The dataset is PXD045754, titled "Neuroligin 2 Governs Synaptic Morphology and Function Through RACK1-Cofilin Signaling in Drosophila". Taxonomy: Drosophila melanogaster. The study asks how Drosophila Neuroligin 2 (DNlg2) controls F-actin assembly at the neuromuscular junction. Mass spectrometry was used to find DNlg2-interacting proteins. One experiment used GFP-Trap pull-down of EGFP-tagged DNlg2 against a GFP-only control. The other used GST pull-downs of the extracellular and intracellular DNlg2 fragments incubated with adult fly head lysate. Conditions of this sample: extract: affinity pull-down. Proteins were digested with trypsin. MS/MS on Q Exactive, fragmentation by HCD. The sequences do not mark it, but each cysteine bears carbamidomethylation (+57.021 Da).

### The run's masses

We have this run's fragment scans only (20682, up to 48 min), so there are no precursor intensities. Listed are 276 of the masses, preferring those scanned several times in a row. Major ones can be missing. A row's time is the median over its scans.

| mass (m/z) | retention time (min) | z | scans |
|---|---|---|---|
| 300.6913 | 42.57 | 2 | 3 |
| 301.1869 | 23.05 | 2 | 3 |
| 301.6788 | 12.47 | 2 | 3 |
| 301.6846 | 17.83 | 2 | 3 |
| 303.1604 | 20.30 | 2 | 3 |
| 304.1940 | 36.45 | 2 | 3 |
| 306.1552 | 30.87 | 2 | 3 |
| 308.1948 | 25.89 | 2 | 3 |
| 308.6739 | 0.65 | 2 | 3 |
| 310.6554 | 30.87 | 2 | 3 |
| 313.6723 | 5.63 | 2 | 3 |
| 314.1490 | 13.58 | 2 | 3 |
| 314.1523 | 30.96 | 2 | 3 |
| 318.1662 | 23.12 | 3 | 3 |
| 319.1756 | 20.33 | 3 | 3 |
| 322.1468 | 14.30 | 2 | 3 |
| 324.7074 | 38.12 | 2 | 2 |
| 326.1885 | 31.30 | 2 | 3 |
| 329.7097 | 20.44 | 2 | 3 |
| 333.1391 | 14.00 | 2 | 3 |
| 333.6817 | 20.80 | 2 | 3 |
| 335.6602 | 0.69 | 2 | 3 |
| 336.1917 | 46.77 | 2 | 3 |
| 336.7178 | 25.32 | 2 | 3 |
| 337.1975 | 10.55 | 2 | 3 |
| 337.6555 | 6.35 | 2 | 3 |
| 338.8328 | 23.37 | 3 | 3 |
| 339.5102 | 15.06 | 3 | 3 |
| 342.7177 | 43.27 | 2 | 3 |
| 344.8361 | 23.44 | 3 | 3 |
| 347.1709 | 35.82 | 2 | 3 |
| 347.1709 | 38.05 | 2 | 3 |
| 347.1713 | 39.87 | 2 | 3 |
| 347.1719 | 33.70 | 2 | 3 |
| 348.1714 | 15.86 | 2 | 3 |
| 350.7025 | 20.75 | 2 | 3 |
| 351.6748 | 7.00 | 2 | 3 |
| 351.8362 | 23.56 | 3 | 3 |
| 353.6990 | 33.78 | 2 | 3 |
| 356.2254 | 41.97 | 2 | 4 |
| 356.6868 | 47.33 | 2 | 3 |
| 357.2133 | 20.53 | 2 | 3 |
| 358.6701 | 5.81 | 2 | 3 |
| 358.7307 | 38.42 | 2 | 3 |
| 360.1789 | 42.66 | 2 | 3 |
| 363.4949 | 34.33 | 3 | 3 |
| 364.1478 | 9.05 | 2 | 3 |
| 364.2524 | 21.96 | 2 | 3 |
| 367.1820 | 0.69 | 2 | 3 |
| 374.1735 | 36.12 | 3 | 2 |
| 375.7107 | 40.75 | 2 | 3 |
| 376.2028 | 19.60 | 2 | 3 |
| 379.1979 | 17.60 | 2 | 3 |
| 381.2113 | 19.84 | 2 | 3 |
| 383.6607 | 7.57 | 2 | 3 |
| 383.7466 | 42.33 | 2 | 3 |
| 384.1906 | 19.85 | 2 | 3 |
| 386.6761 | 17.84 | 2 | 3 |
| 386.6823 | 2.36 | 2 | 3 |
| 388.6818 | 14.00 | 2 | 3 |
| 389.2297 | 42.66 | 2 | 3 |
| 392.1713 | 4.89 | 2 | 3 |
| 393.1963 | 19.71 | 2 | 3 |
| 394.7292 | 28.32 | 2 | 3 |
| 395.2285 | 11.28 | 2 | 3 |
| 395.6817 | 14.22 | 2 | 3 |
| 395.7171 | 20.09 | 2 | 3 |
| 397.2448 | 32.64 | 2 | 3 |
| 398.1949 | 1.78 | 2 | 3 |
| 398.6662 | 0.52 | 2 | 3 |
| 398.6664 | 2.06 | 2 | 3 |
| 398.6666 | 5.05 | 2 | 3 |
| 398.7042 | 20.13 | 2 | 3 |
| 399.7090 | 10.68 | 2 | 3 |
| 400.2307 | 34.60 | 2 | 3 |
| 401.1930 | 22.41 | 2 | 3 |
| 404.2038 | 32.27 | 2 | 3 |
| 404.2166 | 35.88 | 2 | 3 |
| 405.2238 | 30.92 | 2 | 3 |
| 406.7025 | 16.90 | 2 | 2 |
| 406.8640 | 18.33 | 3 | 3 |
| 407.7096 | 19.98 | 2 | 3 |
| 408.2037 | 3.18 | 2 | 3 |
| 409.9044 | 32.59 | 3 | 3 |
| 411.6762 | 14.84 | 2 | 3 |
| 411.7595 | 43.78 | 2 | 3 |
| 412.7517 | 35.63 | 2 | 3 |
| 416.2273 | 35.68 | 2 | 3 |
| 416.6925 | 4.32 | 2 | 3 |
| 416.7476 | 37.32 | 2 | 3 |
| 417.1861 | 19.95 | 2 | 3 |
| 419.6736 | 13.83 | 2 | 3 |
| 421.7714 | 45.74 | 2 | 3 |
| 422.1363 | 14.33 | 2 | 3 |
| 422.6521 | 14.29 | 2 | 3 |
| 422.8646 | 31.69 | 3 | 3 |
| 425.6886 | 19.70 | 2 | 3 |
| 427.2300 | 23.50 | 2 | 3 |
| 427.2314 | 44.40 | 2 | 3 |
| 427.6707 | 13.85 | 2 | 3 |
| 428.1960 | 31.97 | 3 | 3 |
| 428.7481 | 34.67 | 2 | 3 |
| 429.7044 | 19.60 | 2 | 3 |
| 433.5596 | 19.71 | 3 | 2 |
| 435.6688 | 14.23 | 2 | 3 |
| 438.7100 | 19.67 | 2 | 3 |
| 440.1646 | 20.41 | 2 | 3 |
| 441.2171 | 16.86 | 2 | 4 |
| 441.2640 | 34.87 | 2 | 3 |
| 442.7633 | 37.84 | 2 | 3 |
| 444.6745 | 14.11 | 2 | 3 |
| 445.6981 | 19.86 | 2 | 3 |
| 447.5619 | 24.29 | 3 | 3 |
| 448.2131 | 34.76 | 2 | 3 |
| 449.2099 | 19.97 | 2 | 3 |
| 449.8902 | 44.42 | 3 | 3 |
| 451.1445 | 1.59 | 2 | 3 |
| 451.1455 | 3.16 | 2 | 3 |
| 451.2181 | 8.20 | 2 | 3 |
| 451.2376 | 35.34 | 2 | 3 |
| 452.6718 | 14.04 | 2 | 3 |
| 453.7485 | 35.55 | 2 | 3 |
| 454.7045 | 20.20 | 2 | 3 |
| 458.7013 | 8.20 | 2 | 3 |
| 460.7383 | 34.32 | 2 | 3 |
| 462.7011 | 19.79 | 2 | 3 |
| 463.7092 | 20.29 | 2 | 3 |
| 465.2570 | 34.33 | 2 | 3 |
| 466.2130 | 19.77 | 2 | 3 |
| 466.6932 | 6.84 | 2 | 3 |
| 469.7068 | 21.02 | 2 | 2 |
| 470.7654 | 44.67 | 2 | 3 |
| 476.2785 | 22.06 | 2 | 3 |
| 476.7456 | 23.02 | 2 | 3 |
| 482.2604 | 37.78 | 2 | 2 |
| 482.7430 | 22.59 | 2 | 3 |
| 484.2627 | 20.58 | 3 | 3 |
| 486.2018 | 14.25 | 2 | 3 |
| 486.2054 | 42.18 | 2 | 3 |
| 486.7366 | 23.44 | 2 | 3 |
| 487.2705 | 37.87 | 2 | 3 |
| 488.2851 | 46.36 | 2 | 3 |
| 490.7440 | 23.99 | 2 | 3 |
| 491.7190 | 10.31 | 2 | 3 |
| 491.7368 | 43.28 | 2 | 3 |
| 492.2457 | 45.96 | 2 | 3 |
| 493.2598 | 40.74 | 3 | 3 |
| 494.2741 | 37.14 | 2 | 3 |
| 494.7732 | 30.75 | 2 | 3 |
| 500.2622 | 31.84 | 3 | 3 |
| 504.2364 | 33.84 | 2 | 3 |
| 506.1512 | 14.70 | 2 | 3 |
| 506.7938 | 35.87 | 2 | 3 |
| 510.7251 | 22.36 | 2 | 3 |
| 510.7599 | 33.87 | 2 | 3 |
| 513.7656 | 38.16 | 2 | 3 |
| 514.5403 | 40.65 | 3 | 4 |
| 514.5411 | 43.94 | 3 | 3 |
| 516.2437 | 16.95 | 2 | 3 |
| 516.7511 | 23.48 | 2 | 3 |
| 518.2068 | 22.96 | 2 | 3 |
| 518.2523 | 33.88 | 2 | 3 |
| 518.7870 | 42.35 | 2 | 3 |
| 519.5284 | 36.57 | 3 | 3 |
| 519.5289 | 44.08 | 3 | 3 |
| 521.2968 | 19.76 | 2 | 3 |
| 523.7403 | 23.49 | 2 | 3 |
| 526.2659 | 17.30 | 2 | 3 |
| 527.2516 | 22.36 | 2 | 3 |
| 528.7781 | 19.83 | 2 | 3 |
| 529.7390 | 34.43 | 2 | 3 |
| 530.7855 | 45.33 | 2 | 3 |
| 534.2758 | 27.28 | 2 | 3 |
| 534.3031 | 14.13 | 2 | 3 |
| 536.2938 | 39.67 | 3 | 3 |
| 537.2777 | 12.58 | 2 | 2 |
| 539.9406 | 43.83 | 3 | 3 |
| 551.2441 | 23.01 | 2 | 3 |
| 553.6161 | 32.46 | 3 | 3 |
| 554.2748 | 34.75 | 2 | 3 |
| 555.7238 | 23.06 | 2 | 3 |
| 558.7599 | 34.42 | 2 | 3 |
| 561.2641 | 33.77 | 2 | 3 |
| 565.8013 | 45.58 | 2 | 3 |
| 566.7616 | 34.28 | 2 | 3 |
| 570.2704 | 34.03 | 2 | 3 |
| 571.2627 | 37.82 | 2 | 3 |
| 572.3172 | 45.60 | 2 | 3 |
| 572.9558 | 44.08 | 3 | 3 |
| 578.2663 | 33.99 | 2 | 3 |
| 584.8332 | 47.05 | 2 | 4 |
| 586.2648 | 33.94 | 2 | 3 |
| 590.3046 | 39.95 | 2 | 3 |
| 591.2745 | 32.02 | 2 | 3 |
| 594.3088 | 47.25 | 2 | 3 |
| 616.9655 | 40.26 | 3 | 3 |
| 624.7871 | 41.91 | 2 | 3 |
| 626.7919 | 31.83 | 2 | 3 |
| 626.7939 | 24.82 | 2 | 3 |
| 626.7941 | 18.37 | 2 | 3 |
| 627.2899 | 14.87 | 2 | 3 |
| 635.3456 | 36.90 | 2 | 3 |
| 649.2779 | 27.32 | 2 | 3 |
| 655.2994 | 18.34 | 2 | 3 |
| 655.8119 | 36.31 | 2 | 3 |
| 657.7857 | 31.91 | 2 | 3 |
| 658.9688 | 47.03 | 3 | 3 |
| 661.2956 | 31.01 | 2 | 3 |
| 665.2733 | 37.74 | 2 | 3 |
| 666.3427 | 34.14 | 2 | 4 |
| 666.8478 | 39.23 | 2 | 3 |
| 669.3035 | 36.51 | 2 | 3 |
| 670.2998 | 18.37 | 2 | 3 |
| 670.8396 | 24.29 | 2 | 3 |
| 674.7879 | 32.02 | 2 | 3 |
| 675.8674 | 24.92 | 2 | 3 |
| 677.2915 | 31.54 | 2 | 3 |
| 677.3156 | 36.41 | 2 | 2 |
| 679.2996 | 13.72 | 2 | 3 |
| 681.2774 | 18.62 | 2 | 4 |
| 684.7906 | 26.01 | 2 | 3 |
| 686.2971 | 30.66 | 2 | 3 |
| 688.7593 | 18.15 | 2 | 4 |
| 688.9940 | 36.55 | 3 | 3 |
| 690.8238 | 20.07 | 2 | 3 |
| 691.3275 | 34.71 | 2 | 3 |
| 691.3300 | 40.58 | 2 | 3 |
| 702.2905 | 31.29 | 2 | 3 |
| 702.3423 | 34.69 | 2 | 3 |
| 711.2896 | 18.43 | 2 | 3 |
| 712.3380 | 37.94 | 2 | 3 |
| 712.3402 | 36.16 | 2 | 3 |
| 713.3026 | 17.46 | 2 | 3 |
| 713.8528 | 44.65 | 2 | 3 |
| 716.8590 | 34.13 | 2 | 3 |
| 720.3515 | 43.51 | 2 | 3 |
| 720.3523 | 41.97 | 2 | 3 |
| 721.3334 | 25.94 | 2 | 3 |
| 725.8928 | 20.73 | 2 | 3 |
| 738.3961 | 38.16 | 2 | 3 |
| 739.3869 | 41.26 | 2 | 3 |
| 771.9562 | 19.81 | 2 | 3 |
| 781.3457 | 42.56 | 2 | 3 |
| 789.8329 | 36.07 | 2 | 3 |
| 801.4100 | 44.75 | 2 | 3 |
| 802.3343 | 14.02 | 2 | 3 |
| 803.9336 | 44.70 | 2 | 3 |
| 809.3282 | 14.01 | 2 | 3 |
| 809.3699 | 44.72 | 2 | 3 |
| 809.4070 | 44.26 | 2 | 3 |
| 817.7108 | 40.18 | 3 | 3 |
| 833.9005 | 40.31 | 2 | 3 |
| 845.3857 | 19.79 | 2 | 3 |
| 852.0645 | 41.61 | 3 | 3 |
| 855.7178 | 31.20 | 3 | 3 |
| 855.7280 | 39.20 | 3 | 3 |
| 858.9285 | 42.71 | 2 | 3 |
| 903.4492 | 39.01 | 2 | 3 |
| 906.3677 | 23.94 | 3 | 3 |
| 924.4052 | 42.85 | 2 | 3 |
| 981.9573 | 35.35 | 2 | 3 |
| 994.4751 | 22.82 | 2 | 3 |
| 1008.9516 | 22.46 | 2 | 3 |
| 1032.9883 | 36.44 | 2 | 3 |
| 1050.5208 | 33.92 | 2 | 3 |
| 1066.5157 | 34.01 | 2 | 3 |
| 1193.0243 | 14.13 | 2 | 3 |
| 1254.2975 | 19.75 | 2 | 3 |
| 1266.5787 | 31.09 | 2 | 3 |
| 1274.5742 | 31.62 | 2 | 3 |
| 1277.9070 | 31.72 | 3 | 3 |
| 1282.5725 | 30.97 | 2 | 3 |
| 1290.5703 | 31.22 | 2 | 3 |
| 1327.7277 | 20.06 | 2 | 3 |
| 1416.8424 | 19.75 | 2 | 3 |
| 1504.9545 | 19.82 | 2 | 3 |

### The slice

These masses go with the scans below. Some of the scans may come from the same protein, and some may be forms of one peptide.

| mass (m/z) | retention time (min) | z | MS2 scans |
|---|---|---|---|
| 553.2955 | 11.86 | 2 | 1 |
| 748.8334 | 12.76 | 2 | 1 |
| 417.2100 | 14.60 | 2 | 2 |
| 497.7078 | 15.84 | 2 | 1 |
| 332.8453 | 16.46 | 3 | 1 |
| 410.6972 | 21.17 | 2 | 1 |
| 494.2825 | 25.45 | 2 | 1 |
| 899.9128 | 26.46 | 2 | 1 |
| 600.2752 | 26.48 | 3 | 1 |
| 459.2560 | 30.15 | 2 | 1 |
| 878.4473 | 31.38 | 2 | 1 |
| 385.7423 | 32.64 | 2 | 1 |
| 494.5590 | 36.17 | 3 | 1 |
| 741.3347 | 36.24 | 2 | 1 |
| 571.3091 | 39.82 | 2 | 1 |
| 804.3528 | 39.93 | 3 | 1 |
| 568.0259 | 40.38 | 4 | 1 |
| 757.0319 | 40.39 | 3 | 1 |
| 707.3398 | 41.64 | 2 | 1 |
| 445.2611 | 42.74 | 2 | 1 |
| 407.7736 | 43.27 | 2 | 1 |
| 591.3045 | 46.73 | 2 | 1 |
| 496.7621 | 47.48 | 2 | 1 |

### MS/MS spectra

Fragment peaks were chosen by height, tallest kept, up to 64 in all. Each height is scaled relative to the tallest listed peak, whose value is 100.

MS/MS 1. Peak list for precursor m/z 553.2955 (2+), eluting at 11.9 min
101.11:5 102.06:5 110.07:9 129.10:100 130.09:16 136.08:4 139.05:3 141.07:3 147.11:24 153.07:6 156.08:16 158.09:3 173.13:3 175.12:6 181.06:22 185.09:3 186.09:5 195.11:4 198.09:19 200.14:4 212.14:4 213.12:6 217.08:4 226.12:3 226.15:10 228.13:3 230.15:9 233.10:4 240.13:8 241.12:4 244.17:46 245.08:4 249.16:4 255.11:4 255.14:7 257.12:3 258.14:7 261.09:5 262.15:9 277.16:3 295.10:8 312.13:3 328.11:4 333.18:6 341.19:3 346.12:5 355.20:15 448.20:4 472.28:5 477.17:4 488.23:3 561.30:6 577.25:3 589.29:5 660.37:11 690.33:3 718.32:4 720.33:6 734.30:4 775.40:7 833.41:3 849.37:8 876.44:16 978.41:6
Call: TKTDVTTSPR (90%)
Interpreted peaks: immonium K at 101.11 | y1-NH3 at 158.09 | y1 at 175.12 | b2-H2O at 212.14 | b2-NH3 at 213.12 | b2 at 230.15 | y2-NH3 at 255.14 | y5 at 561.30 | y6 at 660.37 | y7 at 775.40 | y8 at 876.44

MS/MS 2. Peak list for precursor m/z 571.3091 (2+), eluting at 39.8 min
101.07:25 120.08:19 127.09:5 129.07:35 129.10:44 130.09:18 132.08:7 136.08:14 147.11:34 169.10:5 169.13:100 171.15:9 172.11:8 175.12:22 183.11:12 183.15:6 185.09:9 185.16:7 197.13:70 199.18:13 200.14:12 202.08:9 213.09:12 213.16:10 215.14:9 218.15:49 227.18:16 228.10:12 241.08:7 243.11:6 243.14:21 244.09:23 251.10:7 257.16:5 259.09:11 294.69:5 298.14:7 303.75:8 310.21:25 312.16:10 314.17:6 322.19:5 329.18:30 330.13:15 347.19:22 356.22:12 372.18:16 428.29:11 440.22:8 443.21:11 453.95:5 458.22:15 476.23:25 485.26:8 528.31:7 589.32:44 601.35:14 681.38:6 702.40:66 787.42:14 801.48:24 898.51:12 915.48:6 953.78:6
Call: AGDPVILEEAK (99%)
Interpreted peaks: a2 at 101.07 | b2 at 129.07 | y1-H2O at 129.10 | y1-NH3 at 130.09 | y1 at 147.11 | y2-H2O at 200.14 | y2 at 218.15 | b3 at 244.09 | int. PVI at 310.21 | int. DPV at 312.16 | y3-H2O at 329.18 | int. EEA at 330.13 | y3 at 347.19 | int. ILE at 356.22 | int. LEE at 372.18 | b5 at 440.22 | int. LEEA at 443.21 | y4-H2O at 458.22 | y4 at 476.23 | int. ILEE at 485.26 | y5 at 589.32 | int. PVILEE at 681.38 | y6 at 702.40 | y7 at 801.48 | y8 at 898.51

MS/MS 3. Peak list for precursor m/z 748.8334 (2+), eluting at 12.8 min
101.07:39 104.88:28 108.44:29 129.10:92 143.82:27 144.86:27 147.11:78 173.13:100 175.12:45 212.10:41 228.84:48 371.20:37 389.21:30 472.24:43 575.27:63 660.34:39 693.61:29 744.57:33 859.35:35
Call: unidentified

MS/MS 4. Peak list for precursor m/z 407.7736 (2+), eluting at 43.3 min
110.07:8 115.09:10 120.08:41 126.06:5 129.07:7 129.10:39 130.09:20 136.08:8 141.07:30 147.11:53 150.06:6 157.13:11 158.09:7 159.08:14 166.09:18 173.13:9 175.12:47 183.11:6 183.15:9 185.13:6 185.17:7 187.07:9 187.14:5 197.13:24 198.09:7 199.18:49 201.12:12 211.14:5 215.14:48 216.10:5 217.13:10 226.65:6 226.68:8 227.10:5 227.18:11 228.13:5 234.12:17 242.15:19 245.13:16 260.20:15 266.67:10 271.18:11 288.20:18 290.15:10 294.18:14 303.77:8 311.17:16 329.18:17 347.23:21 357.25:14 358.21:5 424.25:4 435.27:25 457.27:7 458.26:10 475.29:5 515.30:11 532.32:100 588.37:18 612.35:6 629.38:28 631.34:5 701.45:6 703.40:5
Call: LIIQSIK (95%)
Interpreted peaks: y1-H2O at 129.10 | y1-NH3 at 130.09 | y1 at 147.11 | a2 at 199.18 | b2 at 227.18 | y2 at 260.20 | int. IQS-H2O at 311.17 | int. IQS at 329.18 | y3 at 347.23 | y4-H2O at 457.27 | y4-NH3 at 458.26 | y4 at 475.29 | y5 at 588.37 | y6 at 701.45

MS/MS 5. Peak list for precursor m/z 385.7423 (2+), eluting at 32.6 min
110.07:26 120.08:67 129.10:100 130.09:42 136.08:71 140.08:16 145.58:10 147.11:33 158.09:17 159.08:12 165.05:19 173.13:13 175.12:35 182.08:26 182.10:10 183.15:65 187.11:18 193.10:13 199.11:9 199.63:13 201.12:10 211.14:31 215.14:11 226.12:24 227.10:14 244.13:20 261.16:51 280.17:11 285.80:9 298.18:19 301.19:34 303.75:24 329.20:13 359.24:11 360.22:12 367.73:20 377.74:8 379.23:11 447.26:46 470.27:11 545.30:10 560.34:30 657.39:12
Call: LPLSVNK (99%)
Interpreted peaks: y1-H2O at 129.10 | y1-NH3 at 130.09 | y1 at 147.11 | a2 at 183.15 | b2 at 211.14 | y2-NH3 at 244.13 | y2 at 261.16 | int. PLS-H2O at 280.17 | int. PLS at 298.18 | y6++ at 329.20 | y3 at 360.22 | y4 at 447.26 | y5 at 560.34 | y6 at 657.39

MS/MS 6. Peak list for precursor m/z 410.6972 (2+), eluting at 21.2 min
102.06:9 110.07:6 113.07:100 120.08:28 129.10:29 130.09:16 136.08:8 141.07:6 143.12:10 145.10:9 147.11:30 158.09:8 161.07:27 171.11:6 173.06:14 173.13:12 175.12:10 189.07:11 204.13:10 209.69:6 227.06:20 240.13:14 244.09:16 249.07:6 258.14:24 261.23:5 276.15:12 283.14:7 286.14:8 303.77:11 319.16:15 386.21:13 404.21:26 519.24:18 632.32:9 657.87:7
Call: GMIDGAEK (99%)
Interpreted peaks: immonium E at 102.06 | y1-H2O at 129.10 | y1-NH3 at 130.09 | y1 at 147.11 | a2 at 161.07 | b2 at 189.07 | int. DGA at 244.09 | y2-H2O at 258.14 | y2 at 276.15 | int. IDG at 286.14 | y4 at 404.21 | y5 at 519.24 | y6 at 632.32

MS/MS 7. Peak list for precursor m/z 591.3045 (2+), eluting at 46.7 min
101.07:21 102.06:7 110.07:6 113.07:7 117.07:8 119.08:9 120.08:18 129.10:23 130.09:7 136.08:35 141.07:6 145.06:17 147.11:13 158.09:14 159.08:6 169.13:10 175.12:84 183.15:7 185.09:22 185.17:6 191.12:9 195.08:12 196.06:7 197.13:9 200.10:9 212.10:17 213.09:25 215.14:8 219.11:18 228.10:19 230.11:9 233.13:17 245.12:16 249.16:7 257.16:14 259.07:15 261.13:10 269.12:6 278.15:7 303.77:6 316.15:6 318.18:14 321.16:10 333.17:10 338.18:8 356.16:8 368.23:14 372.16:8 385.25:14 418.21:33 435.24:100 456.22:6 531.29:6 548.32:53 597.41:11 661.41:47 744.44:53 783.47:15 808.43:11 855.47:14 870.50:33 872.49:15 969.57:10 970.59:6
Call: SGTQM[+15.9949]ILPYR (99%)
Interpreted peaks: immonium Q at 101.07 | a2 at 117.07 | immonium Y at 136.08 | int. GT-H2O at 141.07 | b2 at 145.06 | y1-NH3 at 158.09 | int. GT at 159.08 | y1 at 175.12 | int. TQ-H2O at 212.10 | b3-H2O at 228.10 | int. TQ at 230.11 | int. M[+15.9949]I-CO at 233.13 | int. M[+15.9949]I at 261.13 | y2-NH3 at 321.16 | y2 at 338.18 | b4-H2O at 356.16 | y3-NH3 at 418.21 | y3 at 435.24 | y4-NH3 at 531.29 | y4 at 548.32 | y5 at 661.41 | y6-CH4SO at 744.44 | y6 at 808.43
Probably mixed in: DPVSGEVIPLR [z=2] - b2 at 213.09 | y3 at 385.25 | y5 at 597.41 | y7 at 783.47 | y8 at 870.50 | y9 at 969.57

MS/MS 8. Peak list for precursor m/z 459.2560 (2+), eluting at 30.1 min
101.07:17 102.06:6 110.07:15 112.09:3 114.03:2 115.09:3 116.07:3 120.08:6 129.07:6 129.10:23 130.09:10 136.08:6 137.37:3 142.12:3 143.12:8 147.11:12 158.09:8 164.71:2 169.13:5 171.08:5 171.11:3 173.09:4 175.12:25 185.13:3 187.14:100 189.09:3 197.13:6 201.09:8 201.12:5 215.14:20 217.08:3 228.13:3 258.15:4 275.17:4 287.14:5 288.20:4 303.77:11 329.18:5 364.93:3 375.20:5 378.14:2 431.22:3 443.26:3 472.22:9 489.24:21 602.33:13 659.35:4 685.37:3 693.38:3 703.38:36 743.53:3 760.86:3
Call: TLTINAER (98%)
Interpreted peaks: immonium E at 102.06 | immonium R-NH3 at 112.09 | y1-NH3 at 158.09 | int. AE-CO at 173.09 | y1 at 175.12 | a2 at 187.14 | b2-H2O at 197.13 | int. AE at 201.09 | b2 at 215.14 | int. IN at 228.13 | y2-NH3 at 287.14 | int. TIN at 329.18 | y3 at 375.20 | y4-NH3 at 472.22 | y4 at 489.24 | y5 at 602.33 | y6-H2O at 685.37 | y6 at 703.38

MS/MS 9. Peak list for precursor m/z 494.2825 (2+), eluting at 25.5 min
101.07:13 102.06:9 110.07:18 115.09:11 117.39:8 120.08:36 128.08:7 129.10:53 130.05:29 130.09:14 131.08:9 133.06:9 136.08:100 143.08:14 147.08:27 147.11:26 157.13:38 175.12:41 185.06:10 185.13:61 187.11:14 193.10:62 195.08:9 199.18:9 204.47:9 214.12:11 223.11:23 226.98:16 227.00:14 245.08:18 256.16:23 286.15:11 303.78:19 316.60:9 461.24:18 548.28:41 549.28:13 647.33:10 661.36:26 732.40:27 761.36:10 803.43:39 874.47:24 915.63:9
Call: IAAALSSAQR (99%)
Interpreted peaks: immonium Q at 101.07 | a2 at 157.13 | y1 at 175.12 | b2 at 185.13 | int. AAA at 214.12 | b3 at 256.16 | y2-NH3 at 286.15 | y4 at 461.24 | y5 at 548.28 | y6 at 661.36 | y7 at 732.40 | y8 at 803.43 | y9 at 874.47

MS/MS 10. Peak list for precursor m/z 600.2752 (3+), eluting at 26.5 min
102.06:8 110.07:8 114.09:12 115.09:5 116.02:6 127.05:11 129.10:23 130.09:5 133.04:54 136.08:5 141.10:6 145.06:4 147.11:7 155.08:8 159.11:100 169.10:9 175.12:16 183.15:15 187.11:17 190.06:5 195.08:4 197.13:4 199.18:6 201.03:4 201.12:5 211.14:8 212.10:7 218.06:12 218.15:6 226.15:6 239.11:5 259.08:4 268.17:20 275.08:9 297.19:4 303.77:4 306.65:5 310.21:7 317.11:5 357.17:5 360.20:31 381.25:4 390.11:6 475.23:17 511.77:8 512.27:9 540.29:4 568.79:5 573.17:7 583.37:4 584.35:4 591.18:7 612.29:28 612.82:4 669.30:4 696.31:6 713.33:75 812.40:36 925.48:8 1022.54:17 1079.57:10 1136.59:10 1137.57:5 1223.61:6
Call: SVCGGDSGGPLVTHDNAR (99%)
Interpreted peaks: immonium H at 110.07 | int. SG-H2O at 127.05 | immonium C(cam) at 133.04 | int. SG at 145.06 | int. GP at 155.08 | a2 at 159.11 | b2-H2O at 169.10 | y1 at 175.12 | int. PL-CO at 183.15 | b2 at 187.11 | int. CG-CO at 190.06 | int. VT at 201.12 | int. PL at 211.14 | int. GGP at 212.10 | int. CG at 218.06 | int. TH at 239.11 | int. GPL at 268.17 | int. CGG at 275.08 | y5++ at 306.65 | int. PLV at 310.21 | int. GGDS at 317.11 | y6++ at 357.17 | y3 at 360.20 | int. CGGD at 390.11 | y4 at 475.23 | y9++ at 511.77 | y9++ isotope at 512.27 | y10++ at 540.29 | y11++ at 568.79 | y5 at 612.29 | y6-NH3 at 696.31 | y6 at 713.33 | y7 at 812.40 | y9 at 1022.54 | y10 at 1079.57 | y11 at 1136.59 | y12 at 1223.61

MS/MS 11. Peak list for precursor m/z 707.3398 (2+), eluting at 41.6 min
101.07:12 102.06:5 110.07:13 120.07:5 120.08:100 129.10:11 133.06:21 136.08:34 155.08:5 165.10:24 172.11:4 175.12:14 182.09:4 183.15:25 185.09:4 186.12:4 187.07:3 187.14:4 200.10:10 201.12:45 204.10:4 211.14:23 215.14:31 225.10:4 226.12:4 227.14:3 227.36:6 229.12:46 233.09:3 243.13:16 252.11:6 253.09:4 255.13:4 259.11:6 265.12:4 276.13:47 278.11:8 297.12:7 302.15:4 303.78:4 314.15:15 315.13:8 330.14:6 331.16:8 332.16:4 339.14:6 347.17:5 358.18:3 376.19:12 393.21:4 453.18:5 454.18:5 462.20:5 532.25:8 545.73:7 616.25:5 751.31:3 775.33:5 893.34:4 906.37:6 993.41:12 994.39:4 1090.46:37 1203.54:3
Call: IPLPSMNEQNDR (99%)
Interpreted peaks: immonium Q at 101.07 | immonium E at 102.06 | y1 at 175.12 | a2 at 183.15 | b2 at 211.14 | y4 at 532.25 | y9++ at 545.73 | y6 at 775.33 | y7 at 906.37 | y8 at 993.41 | y9 at 1090.46 | y10 at 1203.54

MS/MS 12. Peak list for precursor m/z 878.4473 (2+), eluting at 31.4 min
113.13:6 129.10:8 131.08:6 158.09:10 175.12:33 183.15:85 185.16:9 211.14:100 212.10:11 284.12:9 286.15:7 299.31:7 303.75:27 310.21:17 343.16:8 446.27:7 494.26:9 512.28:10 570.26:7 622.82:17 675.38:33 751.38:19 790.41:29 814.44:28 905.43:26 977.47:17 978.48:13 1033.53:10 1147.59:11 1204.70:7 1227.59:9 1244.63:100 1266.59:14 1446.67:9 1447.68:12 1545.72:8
Call: not identified

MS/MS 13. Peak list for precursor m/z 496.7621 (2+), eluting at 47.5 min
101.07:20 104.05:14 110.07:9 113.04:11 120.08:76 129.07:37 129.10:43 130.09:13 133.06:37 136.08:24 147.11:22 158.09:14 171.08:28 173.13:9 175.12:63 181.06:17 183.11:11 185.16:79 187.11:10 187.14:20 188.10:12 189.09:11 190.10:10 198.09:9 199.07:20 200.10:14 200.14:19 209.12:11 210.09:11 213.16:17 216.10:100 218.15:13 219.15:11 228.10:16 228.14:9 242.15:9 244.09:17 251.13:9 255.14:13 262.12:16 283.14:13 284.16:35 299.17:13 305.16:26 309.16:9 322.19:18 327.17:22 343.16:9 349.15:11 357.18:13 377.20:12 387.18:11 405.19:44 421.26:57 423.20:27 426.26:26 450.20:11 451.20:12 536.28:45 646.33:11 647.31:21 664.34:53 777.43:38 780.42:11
Call: TNIQDVFR (99%)
Interpreted peaks: immonium Q at 101.07 | immonium F at 120.08 | y1-NH3 at 158.09 | y1 at 175.12 | a2 at 188.10 | b2-H2O at 198.09 | b2-NH3 at 199.07 | b2 at 216.10 | y2-NH3 at 305.16 | y2 at 322.19 | int. QDV at 343.16 | int. IQD at 357.18 | y3 at 421.26 | y4 at 536.28 | y5-H2O at 646.33 | y5-NH3 at 647.31 | y5 at 664.34 | y6 at 777.43

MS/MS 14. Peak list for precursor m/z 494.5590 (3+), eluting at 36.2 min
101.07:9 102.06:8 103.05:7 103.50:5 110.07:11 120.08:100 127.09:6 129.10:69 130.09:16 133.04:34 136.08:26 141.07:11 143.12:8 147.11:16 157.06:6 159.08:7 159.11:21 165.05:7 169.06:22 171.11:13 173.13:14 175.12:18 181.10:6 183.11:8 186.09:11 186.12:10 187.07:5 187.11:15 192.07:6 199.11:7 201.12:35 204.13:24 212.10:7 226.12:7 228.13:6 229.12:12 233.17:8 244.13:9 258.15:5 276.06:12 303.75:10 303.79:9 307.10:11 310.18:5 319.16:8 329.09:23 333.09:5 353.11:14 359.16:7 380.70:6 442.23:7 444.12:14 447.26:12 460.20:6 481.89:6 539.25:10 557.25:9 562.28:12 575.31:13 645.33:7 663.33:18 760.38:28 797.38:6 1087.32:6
Call: EGCDLFPTDKDGK (99%)
Interpreted peaks: a1 at 102.06 | immonium F at 120.08 | y1-H2O at 129.10 | y1-NH3 at 130.09 | immonium C(cam) at 133.04 | y1 at 147.11 | a2 at 159.08 | b2-H2O at 169.06 | y2-H2O at 186.12 | b2 at 187.07 | y2-NH3 at 187.11 | y2 at 204.13 | y3 at 319.16 | b3-H2O at 329.09 | int. GCD at 333.09 | int. DKD at 359.16 | y7++ at 380.70 | int. PTDK at 442.23 | b4-H2O at 444.12 | y4 at 447.26 | int. TDKD at 460.20 | int. PTDKD at 557.25 | y5 at 562.28 | y6-H2O at 645.33 | y6 at 663.33 | y7 at 760.38

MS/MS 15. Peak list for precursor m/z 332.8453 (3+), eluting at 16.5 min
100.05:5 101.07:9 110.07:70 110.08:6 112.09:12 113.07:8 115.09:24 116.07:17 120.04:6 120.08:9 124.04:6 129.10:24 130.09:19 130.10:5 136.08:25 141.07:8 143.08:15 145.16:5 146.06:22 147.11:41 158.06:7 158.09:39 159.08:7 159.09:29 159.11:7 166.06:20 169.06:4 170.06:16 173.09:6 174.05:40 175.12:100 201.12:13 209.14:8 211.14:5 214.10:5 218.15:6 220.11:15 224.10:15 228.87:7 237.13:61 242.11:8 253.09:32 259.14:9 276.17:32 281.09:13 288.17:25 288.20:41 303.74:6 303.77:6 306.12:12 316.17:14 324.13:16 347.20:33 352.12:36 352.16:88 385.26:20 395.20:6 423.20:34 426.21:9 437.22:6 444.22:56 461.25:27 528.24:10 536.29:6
Call: VHDALNATR (99%)
Interpreted peaks: immonium H at 110.07 | immonium R-NH3 at 112.09 | y1-NH3 at 158.09 | int. AT at 173.09 | y1 at 175.12 | a2 at 209.14 | b2 at 237.13 | int. HD at 253.09 | y2-NH3 at 259.14 | y2 at 276.17 | int. HDA at 324.13 | y3 at 347.20 | b3 at 352.16 | a4 at 395.20 | b4 at 423.20 | int. HDAL at 437.22 | y4-NH3 at 444.22 | y4 at 461.25 | b5 at 536.29

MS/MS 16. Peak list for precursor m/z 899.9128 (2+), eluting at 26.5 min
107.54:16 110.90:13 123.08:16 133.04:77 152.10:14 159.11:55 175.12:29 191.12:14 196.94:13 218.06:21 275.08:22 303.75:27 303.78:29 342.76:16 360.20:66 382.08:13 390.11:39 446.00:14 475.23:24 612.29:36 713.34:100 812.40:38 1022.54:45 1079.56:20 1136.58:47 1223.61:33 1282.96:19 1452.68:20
The same neutral mass as scan 10, at another charge and at about the same time. The peaks in common include that scan's y4, y5, y6, y7, y9, y10, y11 and y12.
Call: SVCGGDSGGPLVTHDNAR (99%)
Interpreted peaks: immonium C(cam) at 133.04 | a2 at 159.11 | y1 at 175.12 | int. CG at 218.06 | int. CGG at 275.08 | y3 at 360.20 | int. CGGD at 390.11 | y4 at 475.23 | y5 at 612.29 | y6 at 713.34 | y7 at 812.40 | y9 at 1022.54 | y10 at 1079.56 | y11 at 1136.58 | y12 at 1223.61 | y15 at 1452.68

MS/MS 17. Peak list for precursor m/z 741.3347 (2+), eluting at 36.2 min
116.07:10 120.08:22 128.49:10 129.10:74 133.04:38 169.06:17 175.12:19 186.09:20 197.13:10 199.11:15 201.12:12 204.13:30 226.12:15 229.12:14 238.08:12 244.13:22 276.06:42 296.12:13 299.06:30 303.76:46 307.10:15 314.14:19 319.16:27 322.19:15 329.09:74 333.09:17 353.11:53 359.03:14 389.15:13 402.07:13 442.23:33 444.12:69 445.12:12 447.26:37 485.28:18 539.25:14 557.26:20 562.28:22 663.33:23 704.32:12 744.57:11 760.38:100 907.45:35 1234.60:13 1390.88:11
The same neutral mass as scan 14, at another charge and at about the same time. Recurring here: scan 14's y2, y3, y4, y5, y6 and y7.
Call: EGCDLFPTDKDGK (99%)
Interpreted peaks: immonium F at 120.08 | y1-H2O at 129.10 | immonium C(cam) at 133.04 | b2-H2O at 169.06 | y2 at 204.13 | int. PTD-H2O at 296.12 | int. PTD at 314.14 | y3 at 319.16 | b3-H2O at 329.09 | int. GCD at 333.09 | int. PTDK at 442.23 | b4-H2O at 444.12 | y4 at 447.26 | y5 at 562.28 | y6 at 663.33 | y7 at 760.38 | y8 at 907.45

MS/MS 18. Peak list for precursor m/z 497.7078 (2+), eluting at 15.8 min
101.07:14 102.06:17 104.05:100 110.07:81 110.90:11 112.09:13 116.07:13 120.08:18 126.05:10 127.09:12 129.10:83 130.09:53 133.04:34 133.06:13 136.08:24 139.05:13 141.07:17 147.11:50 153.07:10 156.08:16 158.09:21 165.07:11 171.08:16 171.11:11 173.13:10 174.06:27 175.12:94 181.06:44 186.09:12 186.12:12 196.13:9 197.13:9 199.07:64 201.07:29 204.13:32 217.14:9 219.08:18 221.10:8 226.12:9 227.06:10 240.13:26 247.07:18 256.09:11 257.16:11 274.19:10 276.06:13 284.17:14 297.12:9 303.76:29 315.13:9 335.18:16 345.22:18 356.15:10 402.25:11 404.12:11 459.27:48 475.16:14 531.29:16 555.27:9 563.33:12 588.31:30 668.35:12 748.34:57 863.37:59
Call: MDCENAVR (99%)
Interpreted peaks: immonium E at 102.06 | immonium M at 104.05 | immonium R-NH3 at 112.09 | immonium C(cam) at 133.04 | y1-NH3 at 158.09 | y1 at 175.12 | a2 at 219.08 | b2 at 247.07 | y2-NH3 at 257.16 | y2 at 274.19 | int. ENA-H2O at 297.12 | int. ENA at 315.13 | y3 at 345.22 | int. CEN at 404.12 | y4 at 459.27 | int. CENA at 475.16 | y5 at 588.31 | y6 at 748.34 | y7 at 863.37

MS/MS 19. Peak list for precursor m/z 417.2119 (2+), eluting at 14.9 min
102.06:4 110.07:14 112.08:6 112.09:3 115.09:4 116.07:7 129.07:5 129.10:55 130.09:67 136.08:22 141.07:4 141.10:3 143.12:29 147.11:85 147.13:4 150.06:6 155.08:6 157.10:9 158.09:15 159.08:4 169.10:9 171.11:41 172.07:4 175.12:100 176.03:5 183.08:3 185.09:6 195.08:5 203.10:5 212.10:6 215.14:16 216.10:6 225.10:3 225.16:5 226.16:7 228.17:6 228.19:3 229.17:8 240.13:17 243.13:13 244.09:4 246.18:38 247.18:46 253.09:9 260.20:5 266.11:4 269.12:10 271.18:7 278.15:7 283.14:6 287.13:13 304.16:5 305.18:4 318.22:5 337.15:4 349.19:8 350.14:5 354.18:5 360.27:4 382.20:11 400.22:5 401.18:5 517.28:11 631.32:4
Call: TTNPAAMK (99%)
Interpreted peaks: y1-H2O at 129.10 | y1-NH3 at 130.09 | y1 at 147.11 | b2-H2O at 185.09 | b2 at 203.10 | int. PAA at 240.13 | y2 at 278.15 | int. NPA at 283.14 | y3 at 349.19 | int. NPAA at 354.18 | y5 at 517.28 | y6 at 631.32

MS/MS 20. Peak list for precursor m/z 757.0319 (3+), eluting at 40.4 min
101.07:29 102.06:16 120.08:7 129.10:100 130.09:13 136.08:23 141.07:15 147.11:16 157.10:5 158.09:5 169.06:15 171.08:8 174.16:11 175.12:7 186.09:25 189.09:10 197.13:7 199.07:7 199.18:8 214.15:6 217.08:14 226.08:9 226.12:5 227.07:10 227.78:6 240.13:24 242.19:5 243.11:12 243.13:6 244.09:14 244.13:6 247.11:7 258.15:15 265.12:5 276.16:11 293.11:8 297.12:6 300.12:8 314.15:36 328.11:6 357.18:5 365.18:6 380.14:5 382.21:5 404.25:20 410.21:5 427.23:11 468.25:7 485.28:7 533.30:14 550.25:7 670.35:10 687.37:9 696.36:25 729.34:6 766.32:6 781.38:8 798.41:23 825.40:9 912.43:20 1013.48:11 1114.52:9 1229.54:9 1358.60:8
Call: ANQIKDQIEDTTSEYEKEK (99%)
Interpreted peaks: immonium Q at 101.07 | immonium E at 102.06 | y1-H2O at 129.10 | y1-NH3 at 130.09 | immonium Y at 136.08 | y1 at 147.11 | a2 at 158.09 | b2-NH3 at 169.06 | int. TS-H2O at 171.08 | b2 at 186.09 | int. TS at 189.09 | int. DT-H2O at 199.07 | int. DT at 217.08 | int. IK at 242.19 | int. NQ at 243.11 | int. IE at 243.13 | int. DQ at 244.09 | int. KD at 244.13 | y2-H2O at 258.15 | int. EY-CO at 265.12 | y2 at 276.16 | int. EY at 293.11 | b3-NH3 at 297.12 | b3 at 314.15 | int. DQI at 357.18 | int. SEY at 380.14 | y3 at 404.25 | b4-NH3 at 410.21 | b4 at 427.23 | int. QIKD at 485.28 | y4 at 533.30 | int. EYEK at 550.25 | b6 at 670.35 | y5 at 696.36 | b7-NH3 at 781.38 | b7 at 798.41 | y6 at 825.40 | y7 at 912.43 | y8 at 1013.48 | y9 at 1114.52 | y10 at 1229.54 | y11 at 1358.60

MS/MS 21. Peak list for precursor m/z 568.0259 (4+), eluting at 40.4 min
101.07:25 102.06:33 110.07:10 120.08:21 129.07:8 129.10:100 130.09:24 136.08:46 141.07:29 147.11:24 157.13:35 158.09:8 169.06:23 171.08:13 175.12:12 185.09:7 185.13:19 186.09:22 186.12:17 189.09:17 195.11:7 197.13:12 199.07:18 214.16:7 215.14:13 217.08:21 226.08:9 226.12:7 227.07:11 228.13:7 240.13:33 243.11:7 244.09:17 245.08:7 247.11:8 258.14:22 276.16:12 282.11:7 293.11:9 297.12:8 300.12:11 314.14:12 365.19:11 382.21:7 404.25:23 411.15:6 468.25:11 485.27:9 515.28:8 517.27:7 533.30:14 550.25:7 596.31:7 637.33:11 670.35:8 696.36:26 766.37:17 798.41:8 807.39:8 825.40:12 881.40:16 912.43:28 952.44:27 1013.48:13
Same neutral mass as scan 20, at another charge and at about the same time. Recurring here: that scan's y1, y2, y3, y4, y5, y6, y7 and y8.
Call: ANQIKDQIEDTTSEYEKEK (99%)
Interpreted peaks: immonium Q at 101.07 | immonium E at 102.06 | y1-H2O at 129.10 | y1-NH3 at 130.09 | immonium Y at 136.08 | y1 at 147.11 | a2 at 158.09 | b2-NH3 at 169.06 | b2 at 186.09 | y2-H2O at 258.14 | y2 at 276.16 | b3-NH3 at 297.12 | b3 at 314.14 | y3 at 404.25 | int. QIKD at 485.27 | y4-H2O at 515.28 | y4 at 533.30 | int. EYEK at 550.25 | b6 at 670.35 | y5 at 696.36 | b7 at 798.41 | y6-H2O at 807.39 | y6 at 825.40 | y7 at 912.43 | y8 at 1013.48
Probably mixed in: ALADESEFVR [z=2] - y1 at 175.12 | b2 at 185.13 | y5 at 637.33 | y6 at 766.37 | y7 at 881.40 | y8 at 952.44

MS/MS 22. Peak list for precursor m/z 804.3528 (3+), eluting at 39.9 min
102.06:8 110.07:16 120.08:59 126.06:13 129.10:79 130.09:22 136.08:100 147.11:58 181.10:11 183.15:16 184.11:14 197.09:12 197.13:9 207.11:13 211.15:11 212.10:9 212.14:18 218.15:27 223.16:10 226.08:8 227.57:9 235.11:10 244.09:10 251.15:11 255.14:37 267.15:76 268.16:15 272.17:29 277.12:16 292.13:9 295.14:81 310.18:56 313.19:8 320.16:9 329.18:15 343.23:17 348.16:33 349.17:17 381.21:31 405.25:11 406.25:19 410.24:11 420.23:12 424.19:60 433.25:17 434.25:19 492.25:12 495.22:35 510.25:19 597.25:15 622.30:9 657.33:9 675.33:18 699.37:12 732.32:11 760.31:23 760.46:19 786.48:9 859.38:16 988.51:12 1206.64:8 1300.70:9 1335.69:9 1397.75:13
Call: HIDCAYVYQNEDEVGDGVEAK (90%)
Interpreted peaks: immonium E at 102.06 | immonium H at 110.07 | y1-H2O at 129.10 | y1-NH3 at 130.09 | immonium Y at 136.08 | y1 at 147.11 | y2 at 218.15 | a2 at 223.16 | b2 at 251.15 | y3-H2O at 329.18 | b5 at 597.25 | y7-H2O at 657.33 | y7 at 675.33 | a6 at 732.32 | b6 at 760.31 | b7 at 859.38

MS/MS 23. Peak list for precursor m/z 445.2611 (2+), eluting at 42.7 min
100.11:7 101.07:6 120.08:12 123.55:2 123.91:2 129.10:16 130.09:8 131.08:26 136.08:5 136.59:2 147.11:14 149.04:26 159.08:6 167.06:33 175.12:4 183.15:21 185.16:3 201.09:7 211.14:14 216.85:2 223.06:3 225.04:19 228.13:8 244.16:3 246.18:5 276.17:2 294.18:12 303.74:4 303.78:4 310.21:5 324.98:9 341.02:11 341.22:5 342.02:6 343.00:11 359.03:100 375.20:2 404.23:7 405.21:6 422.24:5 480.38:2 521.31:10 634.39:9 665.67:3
Call: SAPLVQFK (99%)
Interpreted peaks: immonium Q at 101.07 | immonium F at 120.08 | y1-H2O at 129.10 | y1-NH3 at 130.09 | a2 at 131.08 | y1 at 147.11 | b2 at 159.08 | a3 at 228.13 | y2-H2O at 276.17 | y2 at 294.18 | int. PLV at 310.21 | int. LVQ at 341.22 | int. VQF at 375.20 | y3-H2O at 404.23 | y3-NH3 at 405.21 | y3 at 422.24 | y4 at 521.31 | y5 at 634.39

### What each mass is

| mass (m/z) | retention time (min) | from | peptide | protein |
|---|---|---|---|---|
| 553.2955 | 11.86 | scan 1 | TKTDVTTSPR | Grp170 |
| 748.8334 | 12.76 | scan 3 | no label | - |
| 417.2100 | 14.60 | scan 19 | TTNPAAMK | NADH dehydrogenase [ubiquinone] 1 alpha subcomplex subunit 9, mitochondrial (A0A024E3A5) |
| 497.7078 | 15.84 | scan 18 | MDCENAVR | Junctophilin (Q966S5) |
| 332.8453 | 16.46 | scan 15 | VHDALNATR | Hsp60A |
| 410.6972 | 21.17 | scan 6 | GMIDGAEK | Grp170 |
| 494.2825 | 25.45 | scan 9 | IAAALSSAQR | Junctophilin (Q966S5) |
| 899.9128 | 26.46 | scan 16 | SVCGGDSGGPLVTHDNAR | FI16825p1 (H0RNA2) |
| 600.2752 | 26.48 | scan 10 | SVCGGDSGGPLVTHDNAR | FI16825p1 (H0RNA2) |
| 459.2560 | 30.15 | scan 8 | TLTINAER | Ak1 |
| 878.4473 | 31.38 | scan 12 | no label | - |
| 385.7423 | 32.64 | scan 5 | LPLSVNK | AP-2alpha |
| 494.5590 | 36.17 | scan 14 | EGCDLFPTDKDGK | Ar1 |
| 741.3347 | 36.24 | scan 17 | EGCDLFPTDKDGK | Ar1 |
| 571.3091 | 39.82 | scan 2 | AGDPVILEEAK | Ar1 |
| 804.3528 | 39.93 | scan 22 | HIDCAYVYQNEDEVGDGVEAK | Ar1 |
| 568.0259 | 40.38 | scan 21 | ANQIKDQIEDTTSEYEKEK | Hsp60A |
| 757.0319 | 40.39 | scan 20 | ANQIKDQIEDTTSEYEKEK | Hsp60A |
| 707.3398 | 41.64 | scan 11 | IPLPSMNEQNDR | FI16825p1 (H0RNA2) |
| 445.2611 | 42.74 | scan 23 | SAPLVQFK | AP-2alpha |
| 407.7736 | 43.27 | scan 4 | LIIQSIK | AP-2alpha |
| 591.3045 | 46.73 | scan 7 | SGTQM[+15.9949]ILPYR | NADH dehydrogenase [ubiquinone] 1 alpha subcomplex subunit 9, mitochondrial (A0A024E3A5) |
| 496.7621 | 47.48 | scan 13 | TNIQDVFR | AP-2alpha |

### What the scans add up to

- Scans 1 and 6: 2 peptides of Hypoxia up-regulated protein 1 (Grp170, O46067). These scans cover residues 281-290 and 765-772 of its 923 residues.
- Scans 2, 14, 17 and 22: 3 peptides of Aldo-keto reductase 1B (Ar1, M9PF61). These scans cover residues 77-97, 153-165 and 256-266 of its 350 residues.
- Scans 4, 5, 13 and 23: 4 peptides of AP-2 complex subunit alpha (AP-2alpha, P91926). These scans cover residues 110-116, 517-524, 557-564 and 820-826 of its 940 residues.
- Scans 7 and 19: 2 peptides of NADH dehydrogenase [ubiquinone] 1 alpha subcomplex subunit 9, mitochondrial (CG6020-RA, A0A024E3A5). These scans cover residues 45-52 and 86-95 of its 416 residues.
- Scans 9 and 18: 2 peptides of Junctophilin (jp, Q966S5). These scans cover residues 410-419 and 454-461 of its 1054 residues.
- Scans 10, 11 and 16: 2 peptides of FI16825p1 (CG18180-RA, H0RNA2). These scans cover residues 143-154 and 211-228 of its 265 residues.
- Scans 15, 20 and 21: 2 peptides of Heat shock protein 60A (Hsp60A, O02649). These scans cover residues 367-385 and 417-425 of its 573 residues.